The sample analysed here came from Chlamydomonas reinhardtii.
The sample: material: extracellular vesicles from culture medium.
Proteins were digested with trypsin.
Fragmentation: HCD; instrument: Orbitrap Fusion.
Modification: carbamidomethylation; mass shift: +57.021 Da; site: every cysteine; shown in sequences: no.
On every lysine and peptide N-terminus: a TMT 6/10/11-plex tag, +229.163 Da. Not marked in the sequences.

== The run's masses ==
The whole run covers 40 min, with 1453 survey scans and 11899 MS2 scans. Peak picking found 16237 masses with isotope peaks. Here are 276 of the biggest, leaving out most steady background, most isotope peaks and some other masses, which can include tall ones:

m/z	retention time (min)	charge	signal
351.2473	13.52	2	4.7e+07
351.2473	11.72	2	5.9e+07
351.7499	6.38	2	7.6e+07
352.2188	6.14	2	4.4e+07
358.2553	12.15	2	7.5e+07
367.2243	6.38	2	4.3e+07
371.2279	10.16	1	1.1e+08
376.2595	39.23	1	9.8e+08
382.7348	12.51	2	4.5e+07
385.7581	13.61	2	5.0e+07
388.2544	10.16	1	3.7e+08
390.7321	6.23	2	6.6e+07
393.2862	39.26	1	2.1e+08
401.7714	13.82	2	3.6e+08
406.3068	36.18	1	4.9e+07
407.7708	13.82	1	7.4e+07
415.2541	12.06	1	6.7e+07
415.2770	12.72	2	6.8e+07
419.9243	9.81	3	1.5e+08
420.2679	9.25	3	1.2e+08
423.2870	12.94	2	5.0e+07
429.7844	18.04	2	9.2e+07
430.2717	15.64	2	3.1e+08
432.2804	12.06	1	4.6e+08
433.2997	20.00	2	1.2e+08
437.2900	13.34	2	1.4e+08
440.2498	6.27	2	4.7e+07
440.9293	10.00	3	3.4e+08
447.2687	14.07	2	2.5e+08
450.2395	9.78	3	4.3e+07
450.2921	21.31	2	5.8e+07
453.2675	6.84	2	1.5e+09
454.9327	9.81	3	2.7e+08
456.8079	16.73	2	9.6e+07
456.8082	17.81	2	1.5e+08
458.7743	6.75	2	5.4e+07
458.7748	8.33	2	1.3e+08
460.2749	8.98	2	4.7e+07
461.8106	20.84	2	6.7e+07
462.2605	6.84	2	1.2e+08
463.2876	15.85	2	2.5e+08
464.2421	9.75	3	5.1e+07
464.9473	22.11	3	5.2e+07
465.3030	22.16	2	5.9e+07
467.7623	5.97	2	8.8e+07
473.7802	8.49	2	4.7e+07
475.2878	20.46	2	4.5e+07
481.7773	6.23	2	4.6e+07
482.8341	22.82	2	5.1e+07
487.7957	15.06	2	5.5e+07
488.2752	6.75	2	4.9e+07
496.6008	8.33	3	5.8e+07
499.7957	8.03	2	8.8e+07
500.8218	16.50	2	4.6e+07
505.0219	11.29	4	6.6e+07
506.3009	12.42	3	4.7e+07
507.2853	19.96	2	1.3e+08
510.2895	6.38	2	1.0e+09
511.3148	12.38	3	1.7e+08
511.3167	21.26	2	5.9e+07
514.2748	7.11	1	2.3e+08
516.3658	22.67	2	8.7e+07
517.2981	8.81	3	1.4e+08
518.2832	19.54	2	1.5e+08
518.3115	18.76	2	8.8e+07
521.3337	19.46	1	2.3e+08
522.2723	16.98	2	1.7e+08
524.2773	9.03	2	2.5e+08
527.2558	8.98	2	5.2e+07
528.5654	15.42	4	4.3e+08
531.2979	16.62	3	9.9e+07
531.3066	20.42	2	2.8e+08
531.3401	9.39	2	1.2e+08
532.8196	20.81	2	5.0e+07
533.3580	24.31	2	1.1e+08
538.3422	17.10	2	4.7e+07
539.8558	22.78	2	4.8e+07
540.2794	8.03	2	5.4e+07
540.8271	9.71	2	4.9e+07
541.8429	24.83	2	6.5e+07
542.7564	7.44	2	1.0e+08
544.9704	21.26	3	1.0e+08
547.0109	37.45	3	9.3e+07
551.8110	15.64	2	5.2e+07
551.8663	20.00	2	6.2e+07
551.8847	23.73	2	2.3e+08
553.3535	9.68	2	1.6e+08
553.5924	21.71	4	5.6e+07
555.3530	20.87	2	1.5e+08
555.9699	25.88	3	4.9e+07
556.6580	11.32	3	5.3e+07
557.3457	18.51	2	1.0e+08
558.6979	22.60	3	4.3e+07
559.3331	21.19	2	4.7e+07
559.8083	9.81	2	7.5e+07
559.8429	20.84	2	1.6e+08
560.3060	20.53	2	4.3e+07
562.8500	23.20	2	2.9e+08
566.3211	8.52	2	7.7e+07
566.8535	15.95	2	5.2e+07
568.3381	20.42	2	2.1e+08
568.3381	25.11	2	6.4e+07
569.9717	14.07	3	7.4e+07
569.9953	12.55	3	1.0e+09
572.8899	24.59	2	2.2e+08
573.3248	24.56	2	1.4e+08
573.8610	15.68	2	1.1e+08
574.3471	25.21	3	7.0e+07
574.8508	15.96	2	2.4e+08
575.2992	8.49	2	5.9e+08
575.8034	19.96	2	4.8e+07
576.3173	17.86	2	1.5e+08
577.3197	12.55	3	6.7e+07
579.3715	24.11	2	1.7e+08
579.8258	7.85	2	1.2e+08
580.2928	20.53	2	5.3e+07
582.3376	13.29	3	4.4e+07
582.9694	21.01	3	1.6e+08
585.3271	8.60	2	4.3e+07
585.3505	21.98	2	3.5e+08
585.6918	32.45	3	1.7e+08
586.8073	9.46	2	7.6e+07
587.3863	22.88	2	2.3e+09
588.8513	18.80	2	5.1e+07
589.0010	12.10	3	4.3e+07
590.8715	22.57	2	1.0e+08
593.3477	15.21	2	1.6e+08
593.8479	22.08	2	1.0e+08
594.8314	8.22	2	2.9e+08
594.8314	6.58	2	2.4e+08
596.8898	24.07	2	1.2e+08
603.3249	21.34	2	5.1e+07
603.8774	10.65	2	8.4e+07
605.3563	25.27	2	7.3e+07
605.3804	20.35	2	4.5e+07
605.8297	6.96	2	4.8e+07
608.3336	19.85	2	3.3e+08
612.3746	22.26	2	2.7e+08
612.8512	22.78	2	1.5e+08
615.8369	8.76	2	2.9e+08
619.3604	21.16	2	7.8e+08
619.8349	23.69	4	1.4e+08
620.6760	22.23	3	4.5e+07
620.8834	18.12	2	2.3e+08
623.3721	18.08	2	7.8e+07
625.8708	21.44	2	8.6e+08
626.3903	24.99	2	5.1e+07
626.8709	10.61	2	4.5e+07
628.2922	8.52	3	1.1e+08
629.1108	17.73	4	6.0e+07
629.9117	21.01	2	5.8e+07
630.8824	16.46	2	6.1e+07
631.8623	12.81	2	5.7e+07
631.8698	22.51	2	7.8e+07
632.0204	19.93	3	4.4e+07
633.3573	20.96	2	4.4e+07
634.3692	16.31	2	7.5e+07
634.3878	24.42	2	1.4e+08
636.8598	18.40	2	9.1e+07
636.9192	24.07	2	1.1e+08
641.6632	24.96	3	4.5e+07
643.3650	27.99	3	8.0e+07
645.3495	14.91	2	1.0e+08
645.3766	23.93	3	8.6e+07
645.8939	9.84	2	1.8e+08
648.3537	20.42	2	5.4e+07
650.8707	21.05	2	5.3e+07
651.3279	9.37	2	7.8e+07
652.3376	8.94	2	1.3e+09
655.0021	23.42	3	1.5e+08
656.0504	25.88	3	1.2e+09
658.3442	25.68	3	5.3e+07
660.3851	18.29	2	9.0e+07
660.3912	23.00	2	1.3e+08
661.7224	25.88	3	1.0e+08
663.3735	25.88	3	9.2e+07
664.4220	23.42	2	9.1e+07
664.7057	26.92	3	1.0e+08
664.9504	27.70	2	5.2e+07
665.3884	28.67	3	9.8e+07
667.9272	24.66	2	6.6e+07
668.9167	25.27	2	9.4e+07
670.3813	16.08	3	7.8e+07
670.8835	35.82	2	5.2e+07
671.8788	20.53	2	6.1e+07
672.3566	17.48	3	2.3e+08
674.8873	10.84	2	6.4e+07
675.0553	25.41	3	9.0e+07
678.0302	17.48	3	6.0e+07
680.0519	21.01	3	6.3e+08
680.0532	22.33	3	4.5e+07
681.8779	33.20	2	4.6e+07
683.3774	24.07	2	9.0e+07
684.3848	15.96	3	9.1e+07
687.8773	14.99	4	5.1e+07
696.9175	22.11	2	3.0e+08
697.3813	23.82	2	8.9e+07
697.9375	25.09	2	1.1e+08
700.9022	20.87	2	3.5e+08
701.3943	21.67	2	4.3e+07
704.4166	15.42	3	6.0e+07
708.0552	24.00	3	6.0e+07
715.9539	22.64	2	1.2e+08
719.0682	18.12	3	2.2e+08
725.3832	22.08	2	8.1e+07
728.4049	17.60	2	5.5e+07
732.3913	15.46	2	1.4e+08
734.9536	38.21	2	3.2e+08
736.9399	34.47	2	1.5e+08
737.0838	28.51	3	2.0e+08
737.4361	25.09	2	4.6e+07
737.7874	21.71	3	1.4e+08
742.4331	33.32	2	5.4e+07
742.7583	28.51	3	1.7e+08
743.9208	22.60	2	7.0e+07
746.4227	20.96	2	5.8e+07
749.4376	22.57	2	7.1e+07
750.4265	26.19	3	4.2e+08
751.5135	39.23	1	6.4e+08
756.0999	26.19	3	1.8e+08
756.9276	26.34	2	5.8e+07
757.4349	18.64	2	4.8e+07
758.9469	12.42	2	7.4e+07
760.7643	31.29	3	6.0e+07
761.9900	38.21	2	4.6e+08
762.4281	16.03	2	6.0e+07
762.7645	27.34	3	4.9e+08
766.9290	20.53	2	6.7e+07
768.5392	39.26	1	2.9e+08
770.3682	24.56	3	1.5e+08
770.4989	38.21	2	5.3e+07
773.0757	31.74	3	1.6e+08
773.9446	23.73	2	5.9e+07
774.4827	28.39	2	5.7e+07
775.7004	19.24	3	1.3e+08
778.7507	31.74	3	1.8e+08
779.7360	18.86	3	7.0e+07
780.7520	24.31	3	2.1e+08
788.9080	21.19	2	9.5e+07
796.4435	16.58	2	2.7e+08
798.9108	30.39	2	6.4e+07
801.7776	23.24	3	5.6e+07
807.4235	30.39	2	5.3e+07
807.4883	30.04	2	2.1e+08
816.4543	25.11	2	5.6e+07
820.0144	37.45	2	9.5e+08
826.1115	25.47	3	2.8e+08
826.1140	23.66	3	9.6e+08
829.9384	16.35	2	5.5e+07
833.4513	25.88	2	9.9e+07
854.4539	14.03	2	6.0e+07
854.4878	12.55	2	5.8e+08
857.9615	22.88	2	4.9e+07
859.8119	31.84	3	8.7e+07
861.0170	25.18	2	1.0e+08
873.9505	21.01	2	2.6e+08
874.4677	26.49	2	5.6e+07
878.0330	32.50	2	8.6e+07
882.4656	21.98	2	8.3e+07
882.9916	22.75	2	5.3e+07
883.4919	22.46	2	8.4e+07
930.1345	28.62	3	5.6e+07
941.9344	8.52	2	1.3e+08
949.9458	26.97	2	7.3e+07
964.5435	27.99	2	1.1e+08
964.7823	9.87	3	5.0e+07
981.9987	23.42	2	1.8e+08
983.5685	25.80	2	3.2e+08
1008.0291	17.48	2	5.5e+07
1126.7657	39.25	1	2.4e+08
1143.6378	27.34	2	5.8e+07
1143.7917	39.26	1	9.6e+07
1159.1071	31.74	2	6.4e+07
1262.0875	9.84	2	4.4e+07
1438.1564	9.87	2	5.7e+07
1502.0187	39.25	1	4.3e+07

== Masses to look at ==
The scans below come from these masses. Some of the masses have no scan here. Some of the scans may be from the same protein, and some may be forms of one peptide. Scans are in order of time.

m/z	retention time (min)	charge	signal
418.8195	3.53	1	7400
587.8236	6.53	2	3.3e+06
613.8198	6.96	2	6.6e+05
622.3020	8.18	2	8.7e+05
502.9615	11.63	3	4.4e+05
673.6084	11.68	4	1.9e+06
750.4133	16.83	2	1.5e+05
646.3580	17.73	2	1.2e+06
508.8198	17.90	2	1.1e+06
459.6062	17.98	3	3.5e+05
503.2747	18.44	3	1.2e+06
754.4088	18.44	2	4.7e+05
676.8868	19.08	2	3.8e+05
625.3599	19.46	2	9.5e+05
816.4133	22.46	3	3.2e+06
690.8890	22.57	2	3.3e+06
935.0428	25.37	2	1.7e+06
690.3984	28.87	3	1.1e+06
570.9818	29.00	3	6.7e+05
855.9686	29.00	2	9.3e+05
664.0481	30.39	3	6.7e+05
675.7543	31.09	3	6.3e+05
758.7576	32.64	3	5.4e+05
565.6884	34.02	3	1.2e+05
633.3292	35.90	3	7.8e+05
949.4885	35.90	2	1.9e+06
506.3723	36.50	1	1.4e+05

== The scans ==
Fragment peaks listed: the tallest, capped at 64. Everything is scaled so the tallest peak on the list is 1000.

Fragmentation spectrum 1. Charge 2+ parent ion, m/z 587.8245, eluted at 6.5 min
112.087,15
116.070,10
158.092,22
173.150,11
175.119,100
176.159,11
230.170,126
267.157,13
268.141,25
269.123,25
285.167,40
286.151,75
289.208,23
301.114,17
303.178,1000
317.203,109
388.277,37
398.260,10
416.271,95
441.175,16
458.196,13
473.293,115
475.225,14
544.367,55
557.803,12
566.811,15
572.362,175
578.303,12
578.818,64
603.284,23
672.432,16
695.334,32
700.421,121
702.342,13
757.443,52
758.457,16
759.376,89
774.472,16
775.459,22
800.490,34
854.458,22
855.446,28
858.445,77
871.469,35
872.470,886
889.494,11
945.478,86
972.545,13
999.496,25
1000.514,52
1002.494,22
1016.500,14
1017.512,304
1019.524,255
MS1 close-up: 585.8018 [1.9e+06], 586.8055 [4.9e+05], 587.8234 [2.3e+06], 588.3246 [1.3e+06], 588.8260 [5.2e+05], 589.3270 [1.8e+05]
Call: SVGVQGDQR, secure
From: GMP synthase [glutamine-hydrolyzing] (CHLRE_02g092900v5, Q84UB2)
Fragment ions: 175.119 is y1 +R, 303.178 is y2 +Q, 475.225 is y4 +GD, 603.284 is y5 +Q, 759.376 is y7 +GV, 858.445 is y8 +V, 317.203 is b1 +S, 416.271 is b2 +V, 473.293 is b3 +G, 572.362 is b4 +V, 700.421 is b5 +Q, 757.443 is b6 +G, 872.470 is b7 +D, 158.092 is y1-NH3, 285.167 is y2-H2O, 286.151 is y2-NH3, 458.196 is y4-NH3, 398.260 is b2-H2O, 854.458 is b7-H2O, 855.446 is b7-NH3, 289.208 is a1, 388.277 is a2, 544.367 is a4, 578.818 is precursor-H2O²⁺, 301.114 is int QGD, 112.087 is R-NH3 immonium, 230.170 is whole tag

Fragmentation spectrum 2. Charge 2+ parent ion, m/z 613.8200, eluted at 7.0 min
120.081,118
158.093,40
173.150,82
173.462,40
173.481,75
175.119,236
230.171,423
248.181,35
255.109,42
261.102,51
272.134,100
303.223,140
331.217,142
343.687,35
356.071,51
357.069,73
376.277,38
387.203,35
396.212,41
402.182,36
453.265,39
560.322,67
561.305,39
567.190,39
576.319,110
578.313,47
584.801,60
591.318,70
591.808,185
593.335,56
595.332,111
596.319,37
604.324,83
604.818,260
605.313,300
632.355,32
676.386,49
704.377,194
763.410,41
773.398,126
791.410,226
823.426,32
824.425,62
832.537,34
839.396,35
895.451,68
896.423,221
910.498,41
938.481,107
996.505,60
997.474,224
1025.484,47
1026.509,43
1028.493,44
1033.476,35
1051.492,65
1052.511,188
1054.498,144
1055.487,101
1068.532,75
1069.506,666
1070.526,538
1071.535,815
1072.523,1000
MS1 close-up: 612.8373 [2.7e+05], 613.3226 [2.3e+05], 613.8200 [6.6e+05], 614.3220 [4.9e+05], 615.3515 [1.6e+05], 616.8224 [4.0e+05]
Call: TGSTQSFNR, secure
From: RNA helicase (CHLRE_03g158750v5, A0A2K3DW82)
Fragment ions: 175.119 is y1 +R, 839.396 is y7, 896.423 is y8 +G, 331.217 is b1 +T, 576.319 is b4 +GST, 704.377 is b5 +Q, 791.410 is b6 +S, 938.481 is b7 +F, 1052.511 is b8 +N, 158.093 is y1-NH3, 272.134 is y2-NH3, 773.398 is b6-H2O, 303.223 is a1, 676.386 is a5, 763.410 is a6, 604.818 is precursor-H2O²⁺, 605.313 is precursor-NH3²⁺, 120.081 is F immonium, 230.171 is whole tag

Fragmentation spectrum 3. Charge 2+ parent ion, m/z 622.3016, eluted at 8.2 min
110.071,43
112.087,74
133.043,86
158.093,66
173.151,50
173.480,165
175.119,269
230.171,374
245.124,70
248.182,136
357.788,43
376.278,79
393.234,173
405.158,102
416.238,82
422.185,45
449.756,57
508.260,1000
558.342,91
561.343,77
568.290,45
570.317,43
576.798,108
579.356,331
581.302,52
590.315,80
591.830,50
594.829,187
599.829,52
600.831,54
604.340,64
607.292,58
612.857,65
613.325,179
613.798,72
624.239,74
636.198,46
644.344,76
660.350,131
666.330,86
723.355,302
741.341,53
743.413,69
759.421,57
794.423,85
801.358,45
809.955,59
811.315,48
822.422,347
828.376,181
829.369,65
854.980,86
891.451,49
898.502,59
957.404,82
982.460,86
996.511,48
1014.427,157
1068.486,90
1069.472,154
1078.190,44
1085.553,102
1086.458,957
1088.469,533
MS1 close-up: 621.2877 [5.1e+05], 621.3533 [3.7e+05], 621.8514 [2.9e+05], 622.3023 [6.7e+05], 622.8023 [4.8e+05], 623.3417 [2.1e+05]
Call: GESYGVCSR, secure
From: Intron-binding protein aquarius (CHLRE_06g300750v5, A0A2K3DR41)
Fragment ions: 175.119 is y1 +R, 422.185 is y3 +CS, 741.341 is y6 +YGV, 828.376 is y7 +S, 957.404 is y8 +E, 416.238 is b2 +GE, 666.330 is b4 +SY, 723.355 is b5 +G, 822.422 is b6 +V, 982.460 is b7 +C, 1069.472 is b8 +S, 158.093 is y1-NH3, 245.124 is y2-NH3, 405.158 is y3-NH3, 613.798 is precursor-NH3²⁺, 112.087 is R-NH3 immonium, 133.043 is C(cam) immonium, 230.171 is whole tag

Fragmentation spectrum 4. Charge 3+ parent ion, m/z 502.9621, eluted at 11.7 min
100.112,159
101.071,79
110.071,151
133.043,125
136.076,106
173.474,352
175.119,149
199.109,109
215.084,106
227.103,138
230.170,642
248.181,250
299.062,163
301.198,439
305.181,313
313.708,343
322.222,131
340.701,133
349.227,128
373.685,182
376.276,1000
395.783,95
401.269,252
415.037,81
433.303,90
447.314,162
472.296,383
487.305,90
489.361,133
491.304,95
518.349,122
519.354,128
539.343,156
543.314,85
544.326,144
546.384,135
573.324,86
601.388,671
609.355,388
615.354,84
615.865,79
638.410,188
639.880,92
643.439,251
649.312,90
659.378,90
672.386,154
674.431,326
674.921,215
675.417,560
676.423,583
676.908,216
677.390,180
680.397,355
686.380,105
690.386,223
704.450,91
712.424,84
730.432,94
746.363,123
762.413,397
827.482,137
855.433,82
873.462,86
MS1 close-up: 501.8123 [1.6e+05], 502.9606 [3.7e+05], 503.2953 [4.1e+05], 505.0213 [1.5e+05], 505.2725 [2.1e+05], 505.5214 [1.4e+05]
Call: LEHAPEPQK, secure
From: RNA helicase (CHLRE_03g158750v5, A0A2K3DW82)
Fragment ions: 376.276 is y1 +K, 601.388 is y3 +PQ, 301.198 is y3²⁺, 730.432 is y4 +E, 827.482 is y5 +P, 472.296 is b2 +LE, 609.355 is b3 +H, 305.181 is b3²⁺, 680.397 is b4 +A, 340.701 is b4²⁺, 487.305 is y2-NH3, 712.424 is y4-H2O, 101.071 is Q immonium, 110.071 is H immonium, 230.170 is whole tag

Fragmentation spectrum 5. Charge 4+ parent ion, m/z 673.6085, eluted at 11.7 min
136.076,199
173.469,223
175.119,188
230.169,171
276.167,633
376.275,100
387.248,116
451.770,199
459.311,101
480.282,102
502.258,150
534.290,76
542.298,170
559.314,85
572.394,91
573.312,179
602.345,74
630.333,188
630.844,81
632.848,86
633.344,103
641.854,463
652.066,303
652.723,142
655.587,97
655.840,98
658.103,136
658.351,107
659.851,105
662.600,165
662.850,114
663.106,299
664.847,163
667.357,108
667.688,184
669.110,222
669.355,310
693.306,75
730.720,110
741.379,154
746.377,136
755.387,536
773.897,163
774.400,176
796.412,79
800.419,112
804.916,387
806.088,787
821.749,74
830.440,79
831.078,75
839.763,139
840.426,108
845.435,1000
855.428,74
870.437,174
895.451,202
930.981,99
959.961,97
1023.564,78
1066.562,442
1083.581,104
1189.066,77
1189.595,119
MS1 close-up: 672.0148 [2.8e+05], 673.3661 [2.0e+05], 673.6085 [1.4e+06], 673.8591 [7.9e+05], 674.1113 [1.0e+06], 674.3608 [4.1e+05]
Call: KGEEGGEGGSYVPVTQRPETR, secure
From: Intron-binding protein aquarius (CHLRE_06g300750v5, A0A2K3DR41)
Fragment ions: 175.119 is y1 +R, 276.167 is y2 +T, 502.258 is y4 +PE, 658.351 is y5 +R, 1083.581 is y9, 542.298 is y9²⁺, 773.897 is y14²⁺, 895.451 is y17²⁺ +GGE, 959.961 is y18²⁺ +E, 387.248 is b3²⁺ +KGE, 451.770 is b4²⁺ +E, 480.282 is b5²⁺ +G, 573.312 is b7²⁺ +GE, 630.333 is b9²⁺ +GG, 755.387 is b11²⁺ +SY, 804.916 is b12²⁺ +V, 730.720 is b17³⁺, 806.088 is b19³⁺ +PE, 839.763 is b20³⁺ +T, 870.437 is y7-NH3, 1066.562 is y9-NH3, 664.847 is b10-H2O²⁺, 746.377 is b11-H2O²⁺, 796.412 is b12-NH3²⁺, 669.110 is precursor-H2O⁴⁺, 669.355 is precursor-NH3⁴⁺, 136.076 is Y immonium, 230.169 is whole tag, 774.400 is y14²⁺+i

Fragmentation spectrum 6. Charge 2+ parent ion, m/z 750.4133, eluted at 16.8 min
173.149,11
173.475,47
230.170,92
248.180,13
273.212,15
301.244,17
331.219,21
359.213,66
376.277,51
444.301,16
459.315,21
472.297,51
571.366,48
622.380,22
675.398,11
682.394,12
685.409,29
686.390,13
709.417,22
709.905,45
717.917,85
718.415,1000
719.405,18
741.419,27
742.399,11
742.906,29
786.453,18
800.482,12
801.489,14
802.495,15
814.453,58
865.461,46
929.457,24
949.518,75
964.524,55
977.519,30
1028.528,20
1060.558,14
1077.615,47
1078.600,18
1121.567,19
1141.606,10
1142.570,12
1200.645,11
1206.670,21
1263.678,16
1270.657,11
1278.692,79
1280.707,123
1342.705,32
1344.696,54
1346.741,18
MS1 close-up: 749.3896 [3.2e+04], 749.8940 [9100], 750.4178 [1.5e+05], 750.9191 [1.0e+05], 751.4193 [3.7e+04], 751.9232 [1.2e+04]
Call: EIVNEYM[Oxidation]K, secure
From: 5'-nucleotidase (CHLRE_03g180450v5, A0A2K3DXP6)
Fragment ions: 376.277 is y1 +K, 929.457 is y5, 1028.528 is y6 +V, 1141.606 is y7 +I, 359.213 is b1 +E, 472.297 is b2 +I, 571.366 is b3 +V, 685.409 is b4 +N, 814.453 is b5 +E, 977.519 is b6 +Y, 459.315 is y2-CH4SO, 622.380 is y3-CH4SO, 865.461 is y5-CH4SO, 1077.615 is y7-CH4SO, 1060.558 is b7-CH4SO, 331.219 is a1, 444.301 is a2, 786.453 is a5, 949.518 is a6, 718.415 is precursor-CH4SO²⁺, 230.170 is whole tag

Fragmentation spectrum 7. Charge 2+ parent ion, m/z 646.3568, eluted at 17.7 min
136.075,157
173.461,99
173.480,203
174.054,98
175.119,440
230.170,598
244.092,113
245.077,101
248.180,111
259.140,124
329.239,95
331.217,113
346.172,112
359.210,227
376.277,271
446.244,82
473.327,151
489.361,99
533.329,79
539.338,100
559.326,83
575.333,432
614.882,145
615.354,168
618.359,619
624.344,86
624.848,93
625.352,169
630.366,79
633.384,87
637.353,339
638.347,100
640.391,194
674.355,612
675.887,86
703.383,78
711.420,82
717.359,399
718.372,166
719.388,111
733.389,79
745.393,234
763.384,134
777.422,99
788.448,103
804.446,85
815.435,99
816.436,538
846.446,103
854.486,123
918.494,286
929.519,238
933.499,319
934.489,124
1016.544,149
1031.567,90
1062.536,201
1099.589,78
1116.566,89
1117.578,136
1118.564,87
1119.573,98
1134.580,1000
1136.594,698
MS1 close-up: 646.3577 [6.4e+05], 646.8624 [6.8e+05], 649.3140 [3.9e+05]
Call: ESLDAALSTR, secure
From: U3 small nucleolar RNA-associated protein 15 C-terminal domain-containing protein (CHLRE_03g196850v5, A0A2K3DYQ4)
Fragment ions: 175.119 is y1 +R, 618.359 is y6, 733.389 is y7 +D, 933.499 is y9 +SL, 359.210 is b1 +E, 446.244 is b2 +S, 559.326 is b3 +L, 674.355 is b4 +D, 745.393 is b5 +A, 816.436 is b6 +A, 929.519 is b7 +L, 1016.544 is b8 +S, 1117.578 is b9 +T, 259.140 is y2-NH3, 346.172 is y3-NH3, 1099.589 is b9-H2O, 331.217 is a1, 637.353 is precursor-H2O²⁺, 230.170 is whole tag

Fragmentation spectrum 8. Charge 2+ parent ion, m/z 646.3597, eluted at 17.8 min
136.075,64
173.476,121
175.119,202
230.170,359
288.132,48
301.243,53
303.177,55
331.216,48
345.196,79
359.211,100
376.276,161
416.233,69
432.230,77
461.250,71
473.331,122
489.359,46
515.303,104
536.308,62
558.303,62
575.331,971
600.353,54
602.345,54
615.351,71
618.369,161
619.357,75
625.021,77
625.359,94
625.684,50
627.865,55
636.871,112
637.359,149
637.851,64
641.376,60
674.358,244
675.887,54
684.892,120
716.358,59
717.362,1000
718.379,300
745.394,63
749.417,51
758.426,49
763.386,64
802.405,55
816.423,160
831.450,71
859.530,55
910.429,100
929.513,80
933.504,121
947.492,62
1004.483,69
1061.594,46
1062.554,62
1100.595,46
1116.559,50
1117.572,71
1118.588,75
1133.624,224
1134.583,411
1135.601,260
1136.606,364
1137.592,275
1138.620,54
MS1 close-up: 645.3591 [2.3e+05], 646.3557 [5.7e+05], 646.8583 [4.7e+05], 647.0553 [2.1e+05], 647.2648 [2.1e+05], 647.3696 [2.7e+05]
The same precursor as scan 7 and at about the same time. Recurring here: scan 7's b4, b5, b6, b7, b9, y1, y6 and y9.
Call: ESLDAALSTR, secure
From: U3 small nucleolar RNA-associated protein 15 C-terminal domain-containing protein (CHLRE_03g196850v5, A0A2K3DYQ4)
Fragment ions: 175.119 is y1 +R, 618.369 is y6, 933.504 is y9 +SLD, 359.211 is b1 +E, 674.358 is b4 +SLD, 745.394 is b5 +A, 816.423 is b6 +A, 929.513 is b7 +L, 1117.572 is b9 +ST, 600.353 is y6-H2O, 716.358 is y7-NH3, 331.216 is a1, 637.359 is precursor-H2O²⁺, 637.851 is precursor-NH3²⁺, 230.170 is whole tag

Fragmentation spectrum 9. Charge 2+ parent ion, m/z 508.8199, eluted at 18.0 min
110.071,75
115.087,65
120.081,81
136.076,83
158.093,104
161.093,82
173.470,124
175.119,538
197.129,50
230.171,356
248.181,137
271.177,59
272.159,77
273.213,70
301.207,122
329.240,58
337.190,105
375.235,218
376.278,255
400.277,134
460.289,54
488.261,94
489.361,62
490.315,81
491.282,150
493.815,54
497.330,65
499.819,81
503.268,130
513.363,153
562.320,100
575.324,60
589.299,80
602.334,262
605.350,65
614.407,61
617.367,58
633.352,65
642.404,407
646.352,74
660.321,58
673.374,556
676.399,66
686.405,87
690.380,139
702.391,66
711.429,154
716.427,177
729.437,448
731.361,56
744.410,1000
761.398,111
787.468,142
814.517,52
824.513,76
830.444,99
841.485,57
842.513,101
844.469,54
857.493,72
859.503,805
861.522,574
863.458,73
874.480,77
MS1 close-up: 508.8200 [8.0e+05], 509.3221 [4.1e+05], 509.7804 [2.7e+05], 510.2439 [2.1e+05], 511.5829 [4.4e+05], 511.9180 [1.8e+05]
Call: AVLESIR, favoured
From: Intron-binding protein aquarius (CHLRE_06g300750v5, A0A2K3DR41), if the peptide is right
Fragment ions: 175.119 is y1 +R, 375.235 is y3 +SI, 617.367 is y5 +LE, 716.427 is y6 +V, 301.207 is b1 +A, 400.277 is b2 +V, 513.363 is b3 +L, 642.404 is b4 +E, 729.437 is b5 +S, 842.513 is b6 +I, 158.093 is y1-NH3, 271.177 is y2-NH3, 711.429 is b5-H2O, 824.513 is b6-H2O, 273.213 is a1, 614.407 is a4, 499.819 is precursor-H2O²⁺, 230.171 is whole tag

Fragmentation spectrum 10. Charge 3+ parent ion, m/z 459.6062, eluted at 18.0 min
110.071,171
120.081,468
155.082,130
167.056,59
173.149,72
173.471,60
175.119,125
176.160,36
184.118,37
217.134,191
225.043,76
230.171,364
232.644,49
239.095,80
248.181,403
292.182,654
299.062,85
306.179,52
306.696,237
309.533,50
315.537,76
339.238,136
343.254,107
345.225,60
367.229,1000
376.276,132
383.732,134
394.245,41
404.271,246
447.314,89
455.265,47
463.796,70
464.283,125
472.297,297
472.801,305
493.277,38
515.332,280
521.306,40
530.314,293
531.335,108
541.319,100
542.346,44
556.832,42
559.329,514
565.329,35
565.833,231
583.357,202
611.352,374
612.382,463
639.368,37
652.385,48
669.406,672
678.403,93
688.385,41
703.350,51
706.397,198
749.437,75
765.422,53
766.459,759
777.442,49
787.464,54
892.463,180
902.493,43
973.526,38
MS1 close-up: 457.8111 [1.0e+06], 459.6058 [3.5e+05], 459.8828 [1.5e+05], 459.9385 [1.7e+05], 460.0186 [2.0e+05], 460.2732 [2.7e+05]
Call: HPFPGPGLAVR, secure
From: GMP synthase [glutamine-hydrolyzing] (CHLRE_02g092900v5, Q84UB2)
Fragment ions: 175.119 is y1 +R, 345.225 is y3 +AV, 515.332 is y5 +GL, 612.382 is y6 +P, 306.696 is y6²⁺, 669.406 is y7 +G, 766.459 is y8 +P, 383.732 is y8²⁺, 367.229 is b1 +H, 184.118 is b1²⁺, 464.283 is b2 +P, 232.644 is b2²⁺, 611.352 is b3 +F, 306.179 is b3²⁺, 765.422 is b5 +PG, 749.437 is y8-NH3, 339.238 is a1, 583.357 is a3, 155.082 is int PG, 493.277 is int PGPGLA, 110.071 is H immonium, 120.081 is F immonium, 230.171 is whole tag

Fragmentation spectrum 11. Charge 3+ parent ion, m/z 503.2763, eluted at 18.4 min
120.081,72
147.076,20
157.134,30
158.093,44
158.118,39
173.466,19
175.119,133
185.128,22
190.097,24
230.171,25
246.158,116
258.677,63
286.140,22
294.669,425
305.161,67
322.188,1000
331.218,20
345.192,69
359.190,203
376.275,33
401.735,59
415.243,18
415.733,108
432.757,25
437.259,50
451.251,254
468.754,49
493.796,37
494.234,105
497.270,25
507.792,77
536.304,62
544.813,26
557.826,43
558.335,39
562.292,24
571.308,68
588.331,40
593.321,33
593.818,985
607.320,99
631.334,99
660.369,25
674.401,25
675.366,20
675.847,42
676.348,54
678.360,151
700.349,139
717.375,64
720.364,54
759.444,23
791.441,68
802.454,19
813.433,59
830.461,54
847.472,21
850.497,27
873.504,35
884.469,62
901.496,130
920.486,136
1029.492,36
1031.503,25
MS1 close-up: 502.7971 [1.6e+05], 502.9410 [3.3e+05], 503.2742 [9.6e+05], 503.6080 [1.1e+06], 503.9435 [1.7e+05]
Call: RSDEIAIGDFR, secure
From: Protein kinase domain-containing protein (CHLRE_03g168150v5, A0A2K3DWW9)
Fragment ions: 175.119 is y1 +R, 322.188 is y2 +F, 494.234 is y4 +GD, 607.320 is y5 +I, 678.360 is y6 +A, 791.441 is y7 +I, 920.486 is y8 +E, 588.331 is b3 +RSD, 294.669 is b3²⁺, 717.375 is b4 +E, 359.190 is b4²⁺, 830.461 is b5 +I, 415.733 is b5²⁺, 901.496 is b6 +A, 451.251 is b6²⁺, 507.792 is b7²⁺ +I, 536.304 is b8²⁺ +G, 593.818 is b9²⁺ +D, 158.093 is y1-NH3, 305.161 is y2-NH3, 571.308 is b3-NH3, 700.349 is b4-NH3, 813.433 is b5-NH3, 884.469 is b6-NH3, 873.504 is a6, 497.270 is precursor-H2O³⁺, 157.134 is int IA-CO, 185.128 is int IA, 286.140 is int IGD, 120.081 is F immonium, 230.171 is whole tag

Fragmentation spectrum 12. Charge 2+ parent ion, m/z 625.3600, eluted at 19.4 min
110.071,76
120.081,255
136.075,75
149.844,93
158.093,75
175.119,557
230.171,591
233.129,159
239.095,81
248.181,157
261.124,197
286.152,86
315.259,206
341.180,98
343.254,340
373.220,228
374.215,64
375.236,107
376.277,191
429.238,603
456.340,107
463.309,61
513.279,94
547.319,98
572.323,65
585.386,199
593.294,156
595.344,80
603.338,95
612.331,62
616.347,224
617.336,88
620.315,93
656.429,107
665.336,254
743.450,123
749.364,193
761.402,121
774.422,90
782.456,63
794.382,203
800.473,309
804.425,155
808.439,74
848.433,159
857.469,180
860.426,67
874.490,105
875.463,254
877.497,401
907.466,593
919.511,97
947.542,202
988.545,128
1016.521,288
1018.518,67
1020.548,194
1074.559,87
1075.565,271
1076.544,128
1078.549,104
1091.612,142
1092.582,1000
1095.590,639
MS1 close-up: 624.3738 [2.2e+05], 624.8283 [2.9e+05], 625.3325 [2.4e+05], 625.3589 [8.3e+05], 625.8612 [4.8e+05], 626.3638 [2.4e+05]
Call: IIEASGFQR, secure
From: Bacterial surface antigen (D15) domain-containing protein (CHLRE_03g175200v5, A8IE32)
Fragment ions: 175.119 is y1 +R, 665.336 is y6, 794.382 is y7 +E, 907.466 is y8 +I, 343.254 is b1 +I, 456.340 is b2 +I, 585.386 is b3 +E, 743.450 is b5 +AS, 800.473 is b6 +G, 947.542 is b7 +F, 158.093 is y1-NH3, 286.152 is y2-NH3, 782.456 is b6-H2O, 315.259 is a1, 616.347 is precursor-H2O²⁺, 120.081 is F immonium, 230.171 is whole tag

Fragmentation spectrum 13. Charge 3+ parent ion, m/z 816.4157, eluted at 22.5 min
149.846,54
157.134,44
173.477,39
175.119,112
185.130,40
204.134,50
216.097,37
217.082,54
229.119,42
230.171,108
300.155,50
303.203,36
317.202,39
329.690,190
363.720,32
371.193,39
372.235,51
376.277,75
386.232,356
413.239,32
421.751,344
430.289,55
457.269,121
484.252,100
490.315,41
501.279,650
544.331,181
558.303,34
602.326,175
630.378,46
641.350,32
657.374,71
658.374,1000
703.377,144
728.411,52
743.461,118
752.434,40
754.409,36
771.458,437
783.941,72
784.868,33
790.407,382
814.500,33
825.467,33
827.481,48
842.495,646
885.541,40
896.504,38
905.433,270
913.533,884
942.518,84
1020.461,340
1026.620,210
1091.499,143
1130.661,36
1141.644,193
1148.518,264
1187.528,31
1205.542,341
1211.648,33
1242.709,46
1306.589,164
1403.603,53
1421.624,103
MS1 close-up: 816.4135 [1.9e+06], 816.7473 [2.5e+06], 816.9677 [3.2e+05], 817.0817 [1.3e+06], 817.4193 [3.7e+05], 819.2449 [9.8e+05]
Call: SLNNLAALDTGGADDSTTPTQR, secure
From: 5'-nucleotidase (CHLRE_03g180450v5, A0A2K3DXP6)
Fragment ions: 175.119 is y1 +R, 501.279 is y4 +PTQ, 602.326 is y5 +T, 703.377 is y6 +T, 790.407 is y7 +S, 905.433 is y8 +D, 1020.461 is y9 +D, 1091.499 is y10 +A, 1148.518 is y11 +G, 1205.542 is y12 +G, 1306.589 is y13 +T, 1421.624 is y14 +D, 317.202 is b1 +S, 430.289 is b2 +L, 544.331 is b3 +N, 658.374 is b4 +N, 771.458 is b5 +L, 842.495 is b6 +A, 913.533 is b7 +A, 1026.620 is b8 +L, 1141.644 is b9 +D, 484.252 is y4-NH3, 1187.528 is y12-H2O, 1403.603 is y14-H2O, 641.350 is b4-NH3, 825.467 is b6-NH3, 896.504 is b7-NH3, 630.378 is a4, 743.461 is a5, 814.500 is a6, 885.541 is a7, 157.134 is int LA-CO, 185.130 is int LA, 216.097 is int TGG, 217.082 is int DT, 229.119 is int LD, 300.155 is int ALD, 371.193 is int AALD, 230.171 is whole tag

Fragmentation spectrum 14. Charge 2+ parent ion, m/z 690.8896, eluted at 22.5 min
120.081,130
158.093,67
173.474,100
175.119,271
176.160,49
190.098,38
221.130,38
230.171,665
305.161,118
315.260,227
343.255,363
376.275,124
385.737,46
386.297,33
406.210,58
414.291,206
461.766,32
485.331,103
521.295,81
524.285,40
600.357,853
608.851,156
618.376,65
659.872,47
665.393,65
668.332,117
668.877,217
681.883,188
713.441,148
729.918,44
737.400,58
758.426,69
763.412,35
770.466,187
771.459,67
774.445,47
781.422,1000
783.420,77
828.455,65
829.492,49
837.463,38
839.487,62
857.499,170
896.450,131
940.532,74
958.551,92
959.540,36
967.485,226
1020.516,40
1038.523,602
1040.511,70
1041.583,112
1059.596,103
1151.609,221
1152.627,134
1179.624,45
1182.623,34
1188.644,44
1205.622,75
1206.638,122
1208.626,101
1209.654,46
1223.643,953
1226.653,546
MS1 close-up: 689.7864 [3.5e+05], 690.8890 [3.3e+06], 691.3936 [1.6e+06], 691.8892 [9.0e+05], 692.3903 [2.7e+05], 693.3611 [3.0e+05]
Call: LAADIGSTTFR, secure
From: Glycoside hydrolase (CHLRE_03g171050v5, A0A2K3DX29)
Fragment ions: 175.119 is y1 +R, 524.285 is y4 +TTF, 668.332 is y6 +GS, 781.422 is y7 +I, 896.450 is y8 +D, 967.485 is y9 +A, 1038.523 is y10 +A, 343.255 is b1 +L, 414.291 is b2 +A, 485.331 is b3 +A, 600.357 is b4 +D, 713.441 is b5 +I, 770.466 is b6 +G, 857.499 is b7 +S, 958.551 is b8 +T, 1059.596 is b9 +T, 158.093 is y1-NH3, 305.161 is y2-NH3, 406.210 is y3-NH3, 763.412 is y7-H2O, 1020.516 is y10-H2O, 839.487 is b7-H2O, 940.532 is b8-H2O, 1041.583 is b9-H2O, 1188.644 is b10-H2O, 315.260 is a1, 386.297 is a2, 681.883 is precursor-H2O²⁺, 120.081 is F immonium, 230.171 is whole tag

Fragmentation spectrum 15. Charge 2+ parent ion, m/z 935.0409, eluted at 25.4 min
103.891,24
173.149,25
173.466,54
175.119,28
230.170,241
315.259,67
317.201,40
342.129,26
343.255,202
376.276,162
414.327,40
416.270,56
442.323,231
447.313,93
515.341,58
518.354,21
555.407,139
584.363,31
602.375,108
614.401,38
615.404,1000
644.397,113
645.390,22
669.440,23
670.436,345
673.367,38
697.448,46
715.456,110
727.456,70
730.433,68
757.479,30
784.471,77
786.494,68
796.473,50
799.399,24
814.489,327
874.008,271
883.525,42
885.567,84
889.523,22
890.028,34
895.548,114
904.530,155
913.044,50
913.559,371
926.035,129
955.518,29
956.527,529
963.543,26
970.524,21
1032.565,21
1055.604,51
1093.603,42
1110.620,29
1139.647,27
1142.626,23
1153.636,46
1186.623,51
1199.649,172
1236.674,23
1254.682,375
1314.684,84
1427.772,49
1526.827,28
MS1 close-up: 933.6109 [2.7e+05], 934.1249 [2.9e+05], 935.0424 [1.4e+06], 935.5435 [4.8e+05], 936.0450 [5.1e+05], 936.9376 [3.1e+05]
Call: LVIDGSVPEDPAAK, secure
From: 5'-nucleotidase (CHLRE_03g180450v5, A0A2K3DXP6)
Fragment ions: 376.276 is y1 +K, 447.313 is y2 +A, 518.354 is y3 +A, 615.404 is y4 +P, 730.433 is y5 +D, 956.527 is y7 +PE, 1055.604 is y8 +V, 1142.626 is y9 +S, 1199.649 is y10 +G, 1314.684 is y11 +D, 1427.772 is y12 +I, 1526.827 is y13 +V, 343.255 is b1 +L, 442.323 is b2 +V, 555.407 is b3 +I, 670.436 is b4 +D, 727.456 is b5 +G, 814.489 is b6 +S, 913.559 is b7 +V, 1139.647 is b9 +PE, 1254.682 is b10 +D, 796.473 is b6-H2O, 895.548 is b7-H2O, 1236.674 is b10-H2O, 315.259 is a1, 414.327 is a2, 786.494 is a6, 885.567 is a7, 926.035 is precursor-H2O²⁺, 342.129 is int PED, 230.170 is whole tag

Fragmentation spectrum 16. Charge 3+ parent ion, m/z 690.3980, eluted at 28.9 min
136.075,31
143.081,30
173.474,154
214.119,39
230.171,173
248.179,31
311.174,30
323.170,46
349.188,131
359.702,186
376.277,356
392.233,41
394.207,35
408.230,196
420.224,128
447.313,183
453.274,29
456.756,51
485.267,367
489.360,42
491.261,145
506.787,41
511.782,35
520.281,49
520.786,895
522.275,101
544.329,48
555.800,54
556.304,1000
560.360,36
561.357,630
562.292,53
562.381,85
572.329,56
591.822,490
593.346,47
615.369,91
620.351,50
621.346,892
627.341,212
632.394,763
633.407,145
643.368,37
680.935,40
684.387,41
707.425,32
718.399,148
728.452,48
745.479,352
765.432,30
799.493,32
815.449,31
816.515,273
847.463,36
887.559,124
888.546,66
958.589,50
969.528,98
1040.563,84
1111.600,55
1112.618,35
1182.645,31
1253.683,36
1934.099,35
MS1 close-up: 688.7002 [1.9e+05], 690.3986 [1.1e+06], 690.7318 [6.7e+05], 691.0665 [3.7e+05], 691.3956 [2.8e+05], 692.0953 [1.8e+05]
Call: YEVPPPGAAAAALANAK, secure
From: Intron-binding protein aquarius (CHLRE_06g300750v5, A0A2K3DR41)
Fragment ions: 376.277 is y1 +K, 447.313 is y2 +A, 561.357 is y3 +N, 632.394 is y4 +A, 745.479 is y5 +L, 816.515 is y6 +A, 887.559 is y7 +A, 958.589 is y8 +A, 522.275 is b2 +YE, 621.346 is b3 +V, 718.399 is b4 +P, 815.449 is b5 +P, 969.528 is b7 +PG, 1040.563 is b8 +A, 1111.600 is b9 +A, 1182.645 is b10 +A, 1253.683 is b11 +A, 544.329 is y3-NH3, 615.369 is y4-NH3, 728.452 is y5-NH3, 799.493 is y6-NH3, 593.346 is a3, 143.081 is int AA, 214.119 is int AAA, 323.170 is int PPGA, 349.188 is int PPPG, 394.207 is int PPGAA, 420.224 is int PPPGA, 491.261 is int PPPGAA, 136.075 is Y immonium, 230.171 is whole tag

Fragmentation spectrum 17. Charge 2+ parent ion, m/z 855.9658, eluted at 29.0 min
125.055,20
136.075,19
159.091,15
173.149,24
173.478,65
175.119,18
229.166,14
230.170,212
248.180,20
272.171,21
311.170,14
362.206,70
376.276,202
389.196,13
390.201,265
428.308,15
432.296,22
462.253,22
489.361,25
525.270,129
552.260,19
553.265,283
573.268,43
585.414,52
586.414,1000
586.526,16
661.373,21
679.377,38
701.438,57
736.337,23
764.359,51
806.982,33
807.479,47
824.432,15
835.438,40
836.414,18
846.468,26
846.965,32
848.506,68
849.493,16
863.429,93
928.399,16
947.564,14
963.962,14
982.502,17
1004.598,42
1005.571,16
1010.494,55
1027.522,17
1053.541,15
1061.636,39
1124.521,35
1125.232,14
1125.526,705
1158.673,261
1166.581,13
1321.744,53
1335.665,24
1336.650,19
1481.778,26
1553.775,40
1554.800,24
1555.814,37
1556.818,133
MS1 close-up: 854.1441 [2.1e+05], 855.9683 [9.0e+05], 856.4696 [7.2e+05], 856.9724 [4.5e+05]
Call: CYPGGVFDPLK, secure
From: Chlorophyll a-b binding protein CP29 (Lhcb4, Q93WD2)
Fragment ions: 376.276 is y1 +K, 489.361 is y2 +L, 586.414 is y3 +P, 701.438 is y4 +D, 848.506 is y5 +F, 1004.598 is y7 +GV, 1158.673 is y9 +PG, 1321.744 is y10 +Y, 661.373 is y10²⁺, 390.201 is b1 +C, 553.265 is b2 +Y, 764.359 is b5 +PGG, 863.429 is b6 +V, 1010.494 is b7 +F, 1125.526 is b8 +D, 1335.665 is b10 +PL, 362.206 is a1, 525.270 is a2, 835.438 is a6, 982.502 is a7, 846.965 is precursor-H2O²⁺, 311.170 is int PGGV, 573.268 is int PGGVFD, 136.075 is Y immonium, 230.170 is whole tag

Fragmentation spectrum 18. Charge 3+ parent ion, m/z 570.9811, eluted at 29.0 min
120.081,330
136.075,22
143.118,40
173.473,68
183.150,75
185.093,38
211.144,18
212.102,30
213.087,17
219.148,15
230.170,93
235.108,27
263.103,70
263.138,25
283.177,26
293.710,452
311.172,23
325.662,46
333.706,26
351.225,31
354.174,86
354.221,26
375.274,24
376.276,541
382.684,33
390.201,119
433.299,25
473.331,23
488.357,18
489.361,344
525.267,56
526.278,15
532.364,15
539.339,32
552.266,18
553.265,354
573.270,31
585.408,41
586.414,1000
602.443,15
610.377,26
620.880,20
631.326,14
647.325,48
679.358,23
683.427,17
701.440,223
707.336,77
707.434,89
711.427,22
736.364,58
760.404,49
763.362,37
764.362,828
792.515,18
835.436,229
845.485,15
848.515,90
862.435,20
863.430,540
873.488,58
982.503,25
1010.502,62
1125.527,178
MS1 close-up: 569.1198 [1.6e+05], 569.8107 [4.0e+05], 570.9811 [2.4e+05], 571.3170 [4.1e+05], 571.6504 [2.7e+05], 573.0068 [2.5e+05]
Same neutral mass as scan 17, in a different charge state and at about the same time. The peaks in common include scan 17's b6, b7, b8, y1, y2, y3, y4 and y5.
Call: CYPGGVFDPLK, secure
From: Chlorophyll a-b binding protein CP29 (Lhcb4, Q93WD2)
Fragment ions: 376.276 is y1 +K, 489.361 is y2 +L, 586.414 is y3 +P, 293.710 is y3²⁺, 701.440 is y4 +D, 351.225 is y4²⁺, 848.515 is y5 +F, 390.201 is b1 +C, 553.265 is b2 +Y, 707.336 is b4 +PG, 764.362 is b5 +G, 863.430 is b6 +V, 1010.502 is b7 +F, 1125.527 is b8 +D, 683.427 is y4-H2O, 525.267 is a2, 736.364 is a5, 835.436 is a6, 982.503 is a7, 183.150 is int PL-CO, 185.093 is int DP-CO, 211.144 is int PL, 212.102 is int PGG, 213.087 is int DP, 235.108 is int FD-CO, 263.103 is int FD, 311.172 is int PGGV, 573.270 is int PGGVFD, 120.081 is F immonium, 136.075 is Y immonium, 230.170 is whole tag

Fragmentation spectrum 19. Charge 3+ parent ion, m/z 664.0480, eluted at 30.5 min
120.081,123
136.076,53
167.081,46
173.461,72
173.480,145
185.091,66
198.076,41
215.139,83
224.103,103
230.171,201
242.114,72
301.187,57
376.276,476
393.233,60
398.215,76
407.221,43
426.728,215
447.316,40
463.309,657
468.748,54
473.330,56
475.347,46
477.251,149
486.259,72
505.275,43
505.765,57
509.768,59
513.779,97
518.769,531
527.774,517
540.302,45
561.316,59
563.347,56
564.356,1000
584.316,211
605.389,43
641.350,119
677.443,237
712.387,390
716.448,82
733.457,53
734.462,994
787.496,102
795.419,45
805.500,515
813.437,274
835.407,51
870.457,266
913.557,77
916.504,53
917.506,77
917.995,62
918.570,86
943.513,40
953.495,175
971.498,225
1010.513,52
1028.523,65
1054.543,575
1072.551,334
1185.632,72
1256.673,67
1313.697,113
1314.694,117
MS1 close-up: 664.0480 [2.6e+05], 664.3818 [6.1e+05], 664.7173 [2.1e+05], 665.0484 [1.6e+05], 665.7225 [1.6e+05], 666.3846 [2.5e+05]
Call: YFTATGTTLAGLTSK, secure
From: FAS1 domain-containing protein (CHLRE_02g095130v5, A0A2K3E1V7)
Fragment ions: 376.276 is y1 +K, 463.309 is y2 +S, 564.356 is y3 +T, 677.443 is y4 +L, 734.462 is y5 +G, 805.500 is y6 +A, 393.233 is b1 +Y, 540.302 is b2 +F, 641.350 is b3 +T, 712.387 is b4 +A, 813.437 is b5 +T, 870.457 is b6 +G, 971.498 is b7 +T, 1072.551 is b8 +T, 1185.632 is b9 +L, 1256.673 is b10 +A, 1313.697 is b11 +G, 716.448 is y5-H2O, 787.496 is y6-H2O, 795.419 is b5-H2O, 953.495 is b7-H2O, 1054.543 is b8-H2O, 943.513 is a7, 215.139 is int TL, 120.081 is F immonium, 136.076 is Y immonium, 230.171 is whole tag, 1314.694 is b11+i

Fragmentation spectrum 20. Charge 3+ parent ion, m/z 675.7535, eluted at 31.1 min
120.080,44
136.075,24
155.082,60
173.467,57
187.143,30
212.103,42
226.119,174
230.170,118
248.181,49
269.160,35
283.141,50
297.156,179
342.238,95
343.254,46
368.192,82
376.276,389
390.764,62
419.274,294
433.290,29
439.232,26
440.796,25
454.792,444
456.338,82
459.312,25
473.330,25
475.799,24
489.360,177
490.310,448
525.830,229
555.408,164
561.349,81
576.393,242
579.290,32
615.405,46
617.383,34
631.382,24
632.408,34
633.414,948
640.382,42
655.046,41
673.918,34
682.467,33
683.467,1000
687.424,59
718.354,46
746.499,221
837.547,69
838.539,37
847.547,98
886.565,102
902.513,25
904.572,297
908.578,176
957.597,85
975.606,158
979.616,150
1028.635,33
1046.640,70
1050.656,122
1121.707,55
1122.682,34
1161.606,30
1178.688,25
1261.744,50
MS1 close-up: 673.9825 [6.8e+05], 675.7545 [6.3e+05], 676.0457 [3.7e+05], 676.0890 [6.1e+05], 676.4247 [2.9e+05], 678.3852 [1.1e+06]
Call: IIVQPGAAAAGTLGSLK, secure
From: ABC transporter domain-containing protein (CHLRE_17g721000v5, A0A2K3CQA6)
Fragment ions: 376.276 is y1 +K, 489.360 is y2 +L, 576.393 is y3 +S, 633.414 is y4 +G, 746.499 is y5 +L, 847.547 is y6 +T, 904.572 is y7 +G, 975.606 is y8 +A, 1046.640 is y9 +A, 343.254 is b1 +I, 456.338 is b2 +I, 555.408 is b3 +V, 683.467 is b4 +Q, 837.547 is b6 +PG, 908.578 is b7 +A, 979.616 is b8 +A, 1050.656 is b9 +A, 615.405 is y4-H2O, 886.565 is y7-H2O, 957.597 is y8-H2O, 1028.635 is y9-H2O, 1261.744 is b12-H2O, 155.082 is int PG, 226.119 is int QP, 283.141 is int QPG, 297.156 is int PGAA, 368.192 is int PGAAA, 439.232 is int PGAAAA, 230.170 is whole tag

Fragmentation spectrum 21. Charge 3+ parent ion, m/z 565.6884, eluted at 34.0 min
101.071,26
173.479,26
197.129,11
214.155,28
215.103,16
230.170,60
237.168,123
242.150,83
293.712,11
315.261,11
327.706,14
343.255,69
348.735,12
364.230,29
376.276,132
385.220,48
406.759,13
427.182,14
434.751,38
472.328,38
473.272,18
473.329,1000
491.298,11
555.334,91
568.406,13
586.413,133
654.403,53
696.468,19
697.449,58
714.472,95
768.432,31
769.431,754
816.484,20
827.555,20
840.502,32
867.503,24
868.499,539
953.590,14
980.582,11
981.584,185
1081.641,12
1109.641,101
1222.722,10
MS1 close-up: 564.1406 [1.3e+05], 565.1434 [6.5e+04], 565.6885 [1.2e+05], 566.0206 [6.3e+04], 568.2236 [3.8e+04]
Call: LPDVDVLQLPK, secure
From: Uncharacterized protein (CHLRE_10g439900v5, A0A2K3DAF7)
Fragment ions: 376.276 is y1 +K, 473.329 is y2 +P, 237.168 is y2²⁺, 586.413 is y3 +L, 293.712 is y3²⁺, 714.472 is y4 +Q, 827.555 is y5 +L, 343.255 is b1 +L, 555.334 is b3 +PD, 654.403 is b4 +V, 769.431 is b5 +D, 868.499 is b6 +V, 981.584 is b7 +L, 1109.641 is b8 +Q, 1222.722 is b9 +L, 568.406 is y3-H2O, 697.449 is y4-NH3, 315.261 is a1, 840.502 is a6, 953.590 is a7, 1081.641 is a8, 214.155 is int LQ-CO, 215.103 is int DV, 242.150 is int LQ, 427.182 is int PDVD, 101.071 is Q immonium, 230.170 is whole tag

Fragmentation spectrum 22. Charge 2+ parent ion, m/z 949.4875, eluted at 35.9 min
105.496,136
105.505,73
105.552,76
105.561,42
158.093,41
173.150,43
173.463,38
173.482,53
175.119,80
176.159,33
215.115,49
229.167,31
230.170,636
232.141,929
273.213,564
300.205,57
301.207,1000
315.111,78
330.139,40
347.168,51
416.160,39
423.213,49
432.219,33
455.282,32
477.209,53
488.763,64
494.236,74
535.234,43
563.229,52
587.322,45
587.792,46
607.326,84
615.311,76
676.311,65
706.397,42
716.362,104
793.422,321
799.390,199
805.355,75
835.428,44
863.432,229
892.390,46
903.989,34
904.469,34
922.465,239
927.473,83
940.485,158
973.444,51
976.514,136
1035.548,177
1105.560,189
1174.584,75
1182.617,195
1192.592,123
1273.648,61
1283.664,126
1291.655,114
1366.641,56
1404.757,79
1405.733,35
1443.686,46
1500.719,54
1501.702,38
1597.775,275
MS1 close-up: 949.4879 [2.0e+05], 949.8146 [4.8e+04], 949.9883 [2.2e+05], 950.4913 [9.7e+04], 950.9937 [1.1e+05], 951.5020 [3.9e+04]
Call: APGCTFIESVLFDGR, secure
From: Uncharacterized protein (CHLRE_10g433800v5, A0A2K3DA14)
Fragment ions: 175.119 is y1 +R, 232.141 is y2 +G, 347.168 is y3 +D, 494.236 is y4 +F, 607.326 is y5 +L, 793.422 is y7 +SV, 922.465 is y8 +E, 1035.548 is y9 +I, 1182.617 is y10 +F, 1283.664 is y11 +T, 1443.686 is y12 +C, 1500.719 is y13 +G, 1597.775 is y14 +P, 799.390 is y14²⁺, 301.207 is b1 +A, 455.282 is b3 +PG, 615.311 is b4 +C, 716.362 is b5 +T, 863.432 is b6 +F, 976.514 is b7 +I, 1105.560 is b8 +E, 1192.592 is b9 +S, 1291.655 is b10 +V, 158.093 is y1-NH3, 215.115 is y2-NH3, 330.139 is y3-NH3, 477.209 is y4-NH3, 1174.584 is b9-H2O, 1273.648 is b10-H2O, 273.213 is a1, 587.322 is a4, 940.485 is precursor-H2O²⁺, 315.111 is int PGC, 416.160 is int PGCT, 563.229 is int PGCTF, 676.311 is int PGCTFI, 230.170 is whole tag

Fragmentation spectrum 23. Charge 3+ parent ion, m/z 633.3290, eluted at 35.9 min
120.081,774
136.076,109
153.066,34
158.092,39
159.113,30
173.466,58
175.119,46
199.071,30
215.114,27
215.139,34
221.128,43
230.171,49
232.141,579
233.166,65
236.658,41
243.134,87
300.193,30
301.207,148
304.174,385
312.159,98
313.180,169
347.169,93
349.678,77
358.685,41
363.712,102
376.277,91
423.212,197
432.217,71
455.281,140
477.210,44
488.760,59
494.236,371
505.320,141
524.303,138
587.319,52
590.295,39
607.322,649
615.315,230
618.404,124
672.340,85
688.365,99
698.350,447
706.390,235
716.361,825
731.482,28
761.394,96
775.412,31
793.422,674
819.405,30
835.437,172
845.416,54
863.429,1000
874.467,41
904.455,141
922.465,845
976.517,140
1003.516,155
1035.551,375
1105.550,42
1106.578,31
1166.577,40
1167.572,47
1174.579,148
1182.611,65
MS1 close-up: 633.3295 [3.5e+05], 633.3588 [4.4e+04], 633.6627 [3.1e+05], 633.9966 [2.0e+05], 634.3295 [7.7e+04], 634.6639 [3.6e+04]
The same neutral mass as scan 22, at another charge and at about the same time. Shared peaks include scan 22's y2, y3, y4, y5, y7, y8, y9 and y10.
Call: APGCTFIESVLFDGR, secure
From: Uncharacterized protein (CHLRE_10g433800v5, A0A2K3DA14)
Fragment ions: 175.119 is y1 +R, 232.141 is y2 +G, 347.169 is y3 +D, 494.236 is y4 +F, 607.322 is y5 +L, 706.390 is y6 +V, 793.422 is y7 +S, 922.465 is y8 +E, 1035.551 is y9 +I, 1182.611 is y10 +F, 301.207 is b1 +A, 455.281 is b3 +PG, 615.315 is b4 +C, 716.361 is b5 +T, 863.429 is b6 +F, 976.517 is b7 +I, 1105.550 is b8 +E, 158.092 is y1-NH3, 215.114 is y2-NH3, 477.210 is y4-NH3, 590.295 is y5-NH3, 775.412 is y7-H2O, 904.455 is y8-H2O, 698.350 is b5-H2O, 845.416 is b6-H2O, 1174.579 is b9-H2O, 587.319 is a4, 688.365 is a5, 835.437 is a6, 215.139 is int IE-CO, 243.134 is int IE, 300.193 is int SVL, 120.081 is F immonium, 230.171 is whole tag

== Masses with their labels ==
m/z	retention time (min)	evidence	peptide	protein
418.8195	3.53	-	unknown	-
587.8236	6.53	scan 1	SVGVQGDQR	GMP synthase [glutamine-hydrolyzing] (Q84UB2)
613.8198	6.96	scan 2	TGSTQSFNR	RNA helicase (A0A2K3DW82)
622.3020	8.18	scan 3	GESYGVCSR	Intron-binding protein aquarius (A0A2K3DR41)
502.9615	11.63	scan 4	LEHAPEPQK	RNA helicase (A0A2K3DW82)
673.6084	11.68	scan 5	KGEEGGEGGSYVPVTQRPETR	Intron-binding protein aquarius (A0A2K3DR41)
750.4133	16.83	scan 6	EIVNEYM[Oxidation]K	5'-nucleotidase (A0A2K3DXP6)
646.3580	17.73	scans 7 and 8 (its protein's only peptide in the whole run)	ESLDAALSTR	U3 small nucleolar RNA-associated protein 15 C-terminal domain-containing protein (A0A2K3DYQ4) (rests on one peptide)
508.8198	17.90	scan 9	AVLESIR (uncertain)	Intron-binding protein aquarius (A0A2K3DR41), if the peptide is right
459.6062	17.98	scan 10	HPFPGPGLAVR	GMP synthase [glutamine-hydrolyzing] (Q84UB2)
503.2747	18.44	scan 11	RSDEIAIGDFR	Protein kinase domain-containing protein (A0A2K3DWW9)
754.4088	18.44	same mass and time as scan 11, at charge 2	RSDEIAIGDFR	Protein kinase domain-containing protein (A0A2K3DWW9)
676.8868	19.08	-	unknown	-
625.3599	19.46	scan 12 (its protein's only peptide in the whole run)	IIEASGFQR	Bacterial surface antigen (D15) domain-containing protein (A8IE32) (rests on one peptide)
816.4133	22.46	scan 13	SLNNLAALDTGGADDSTTPTQR	5'-nucleotidase (A0A2K3DXP6)
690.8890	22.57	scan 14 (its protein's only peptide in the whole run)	LAADIGSTTFR	Glycoside hydrolase (A0A2K3DX29) (rests on one peptide)
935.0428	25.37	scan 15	LVIDGSVPEDPAAK	5'-nucleotidase (A0A2K3DXP6)
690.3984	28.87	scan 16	YEVPPPGAAAAALANAK	Intron-binding protein aquarius (A0A2K3DR41)
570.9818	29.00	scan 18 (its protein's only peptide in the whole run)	CYPGGVFDPLK	Lhcb4 (rests on one peptide)
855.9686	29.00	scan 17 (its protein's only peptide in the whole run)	CYPGGVFDPLK	Lhcb4 (rests on one peptide)
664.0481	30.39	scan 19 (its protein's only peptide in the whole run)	YFTATGTTLAGLTSK	FAS1 domain-containing protein (A0A2K3E1V7) (rests on one peptide)
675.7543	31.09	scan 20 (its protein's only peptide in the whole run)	IIVQPGAAAAGTLGSLK	ABC transporter domain-containing protein (A0A2K3CQA6) (rests on one peptide)
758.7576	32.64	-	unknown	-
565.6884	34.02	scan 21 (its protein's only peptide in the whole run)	LPDVDVLQLPK	Uncharacterized protein (A0A2K3DAF7) (rests on one peptide)
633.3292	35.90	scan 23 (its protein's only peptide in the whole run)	APGCTFIESVLFDGR	Uncharacterized protein (A0A2K3DA14) (rests on one peptide)
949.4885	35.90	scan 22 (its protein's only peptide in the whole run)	APGCTFIESVLFDGR	Uncharacterized protein (A0A2K3DA14) (rests on one peptide)
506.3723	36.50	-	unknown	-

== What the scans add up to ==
- Scans 1 and 10: 2 peptides of GMP synthase [glutamine-hydrolyzing] (CHLRE_02g092900v5, Q84UB2). These scans cover residues 410-420 and 466-474 of its 535 residues.
- Scans 2 and 4: 2 peptides of RNA helicase (CHLRE_03g158750v5, A0A2K3DW82). These scans cover residues 65-73 and 345-353 of its 570 residues.
- Scans 3, 5 and 16: 3 peptides of Intron-binding protein aquarius (CHLRE_06g300750v5, A0A2K3DR41). These scans cover residues 318-338, 416-432 and 1737-1745 of its 1844 residues. Scan 9 may belong here too.
- Scans 6, 13 and 15: 3 peptides of 5'-nucleotidase (CHLRE_03g180450v5, A0A2K3DXP6). These scans cover residues 332-353 and 578-599 of its 634 residues.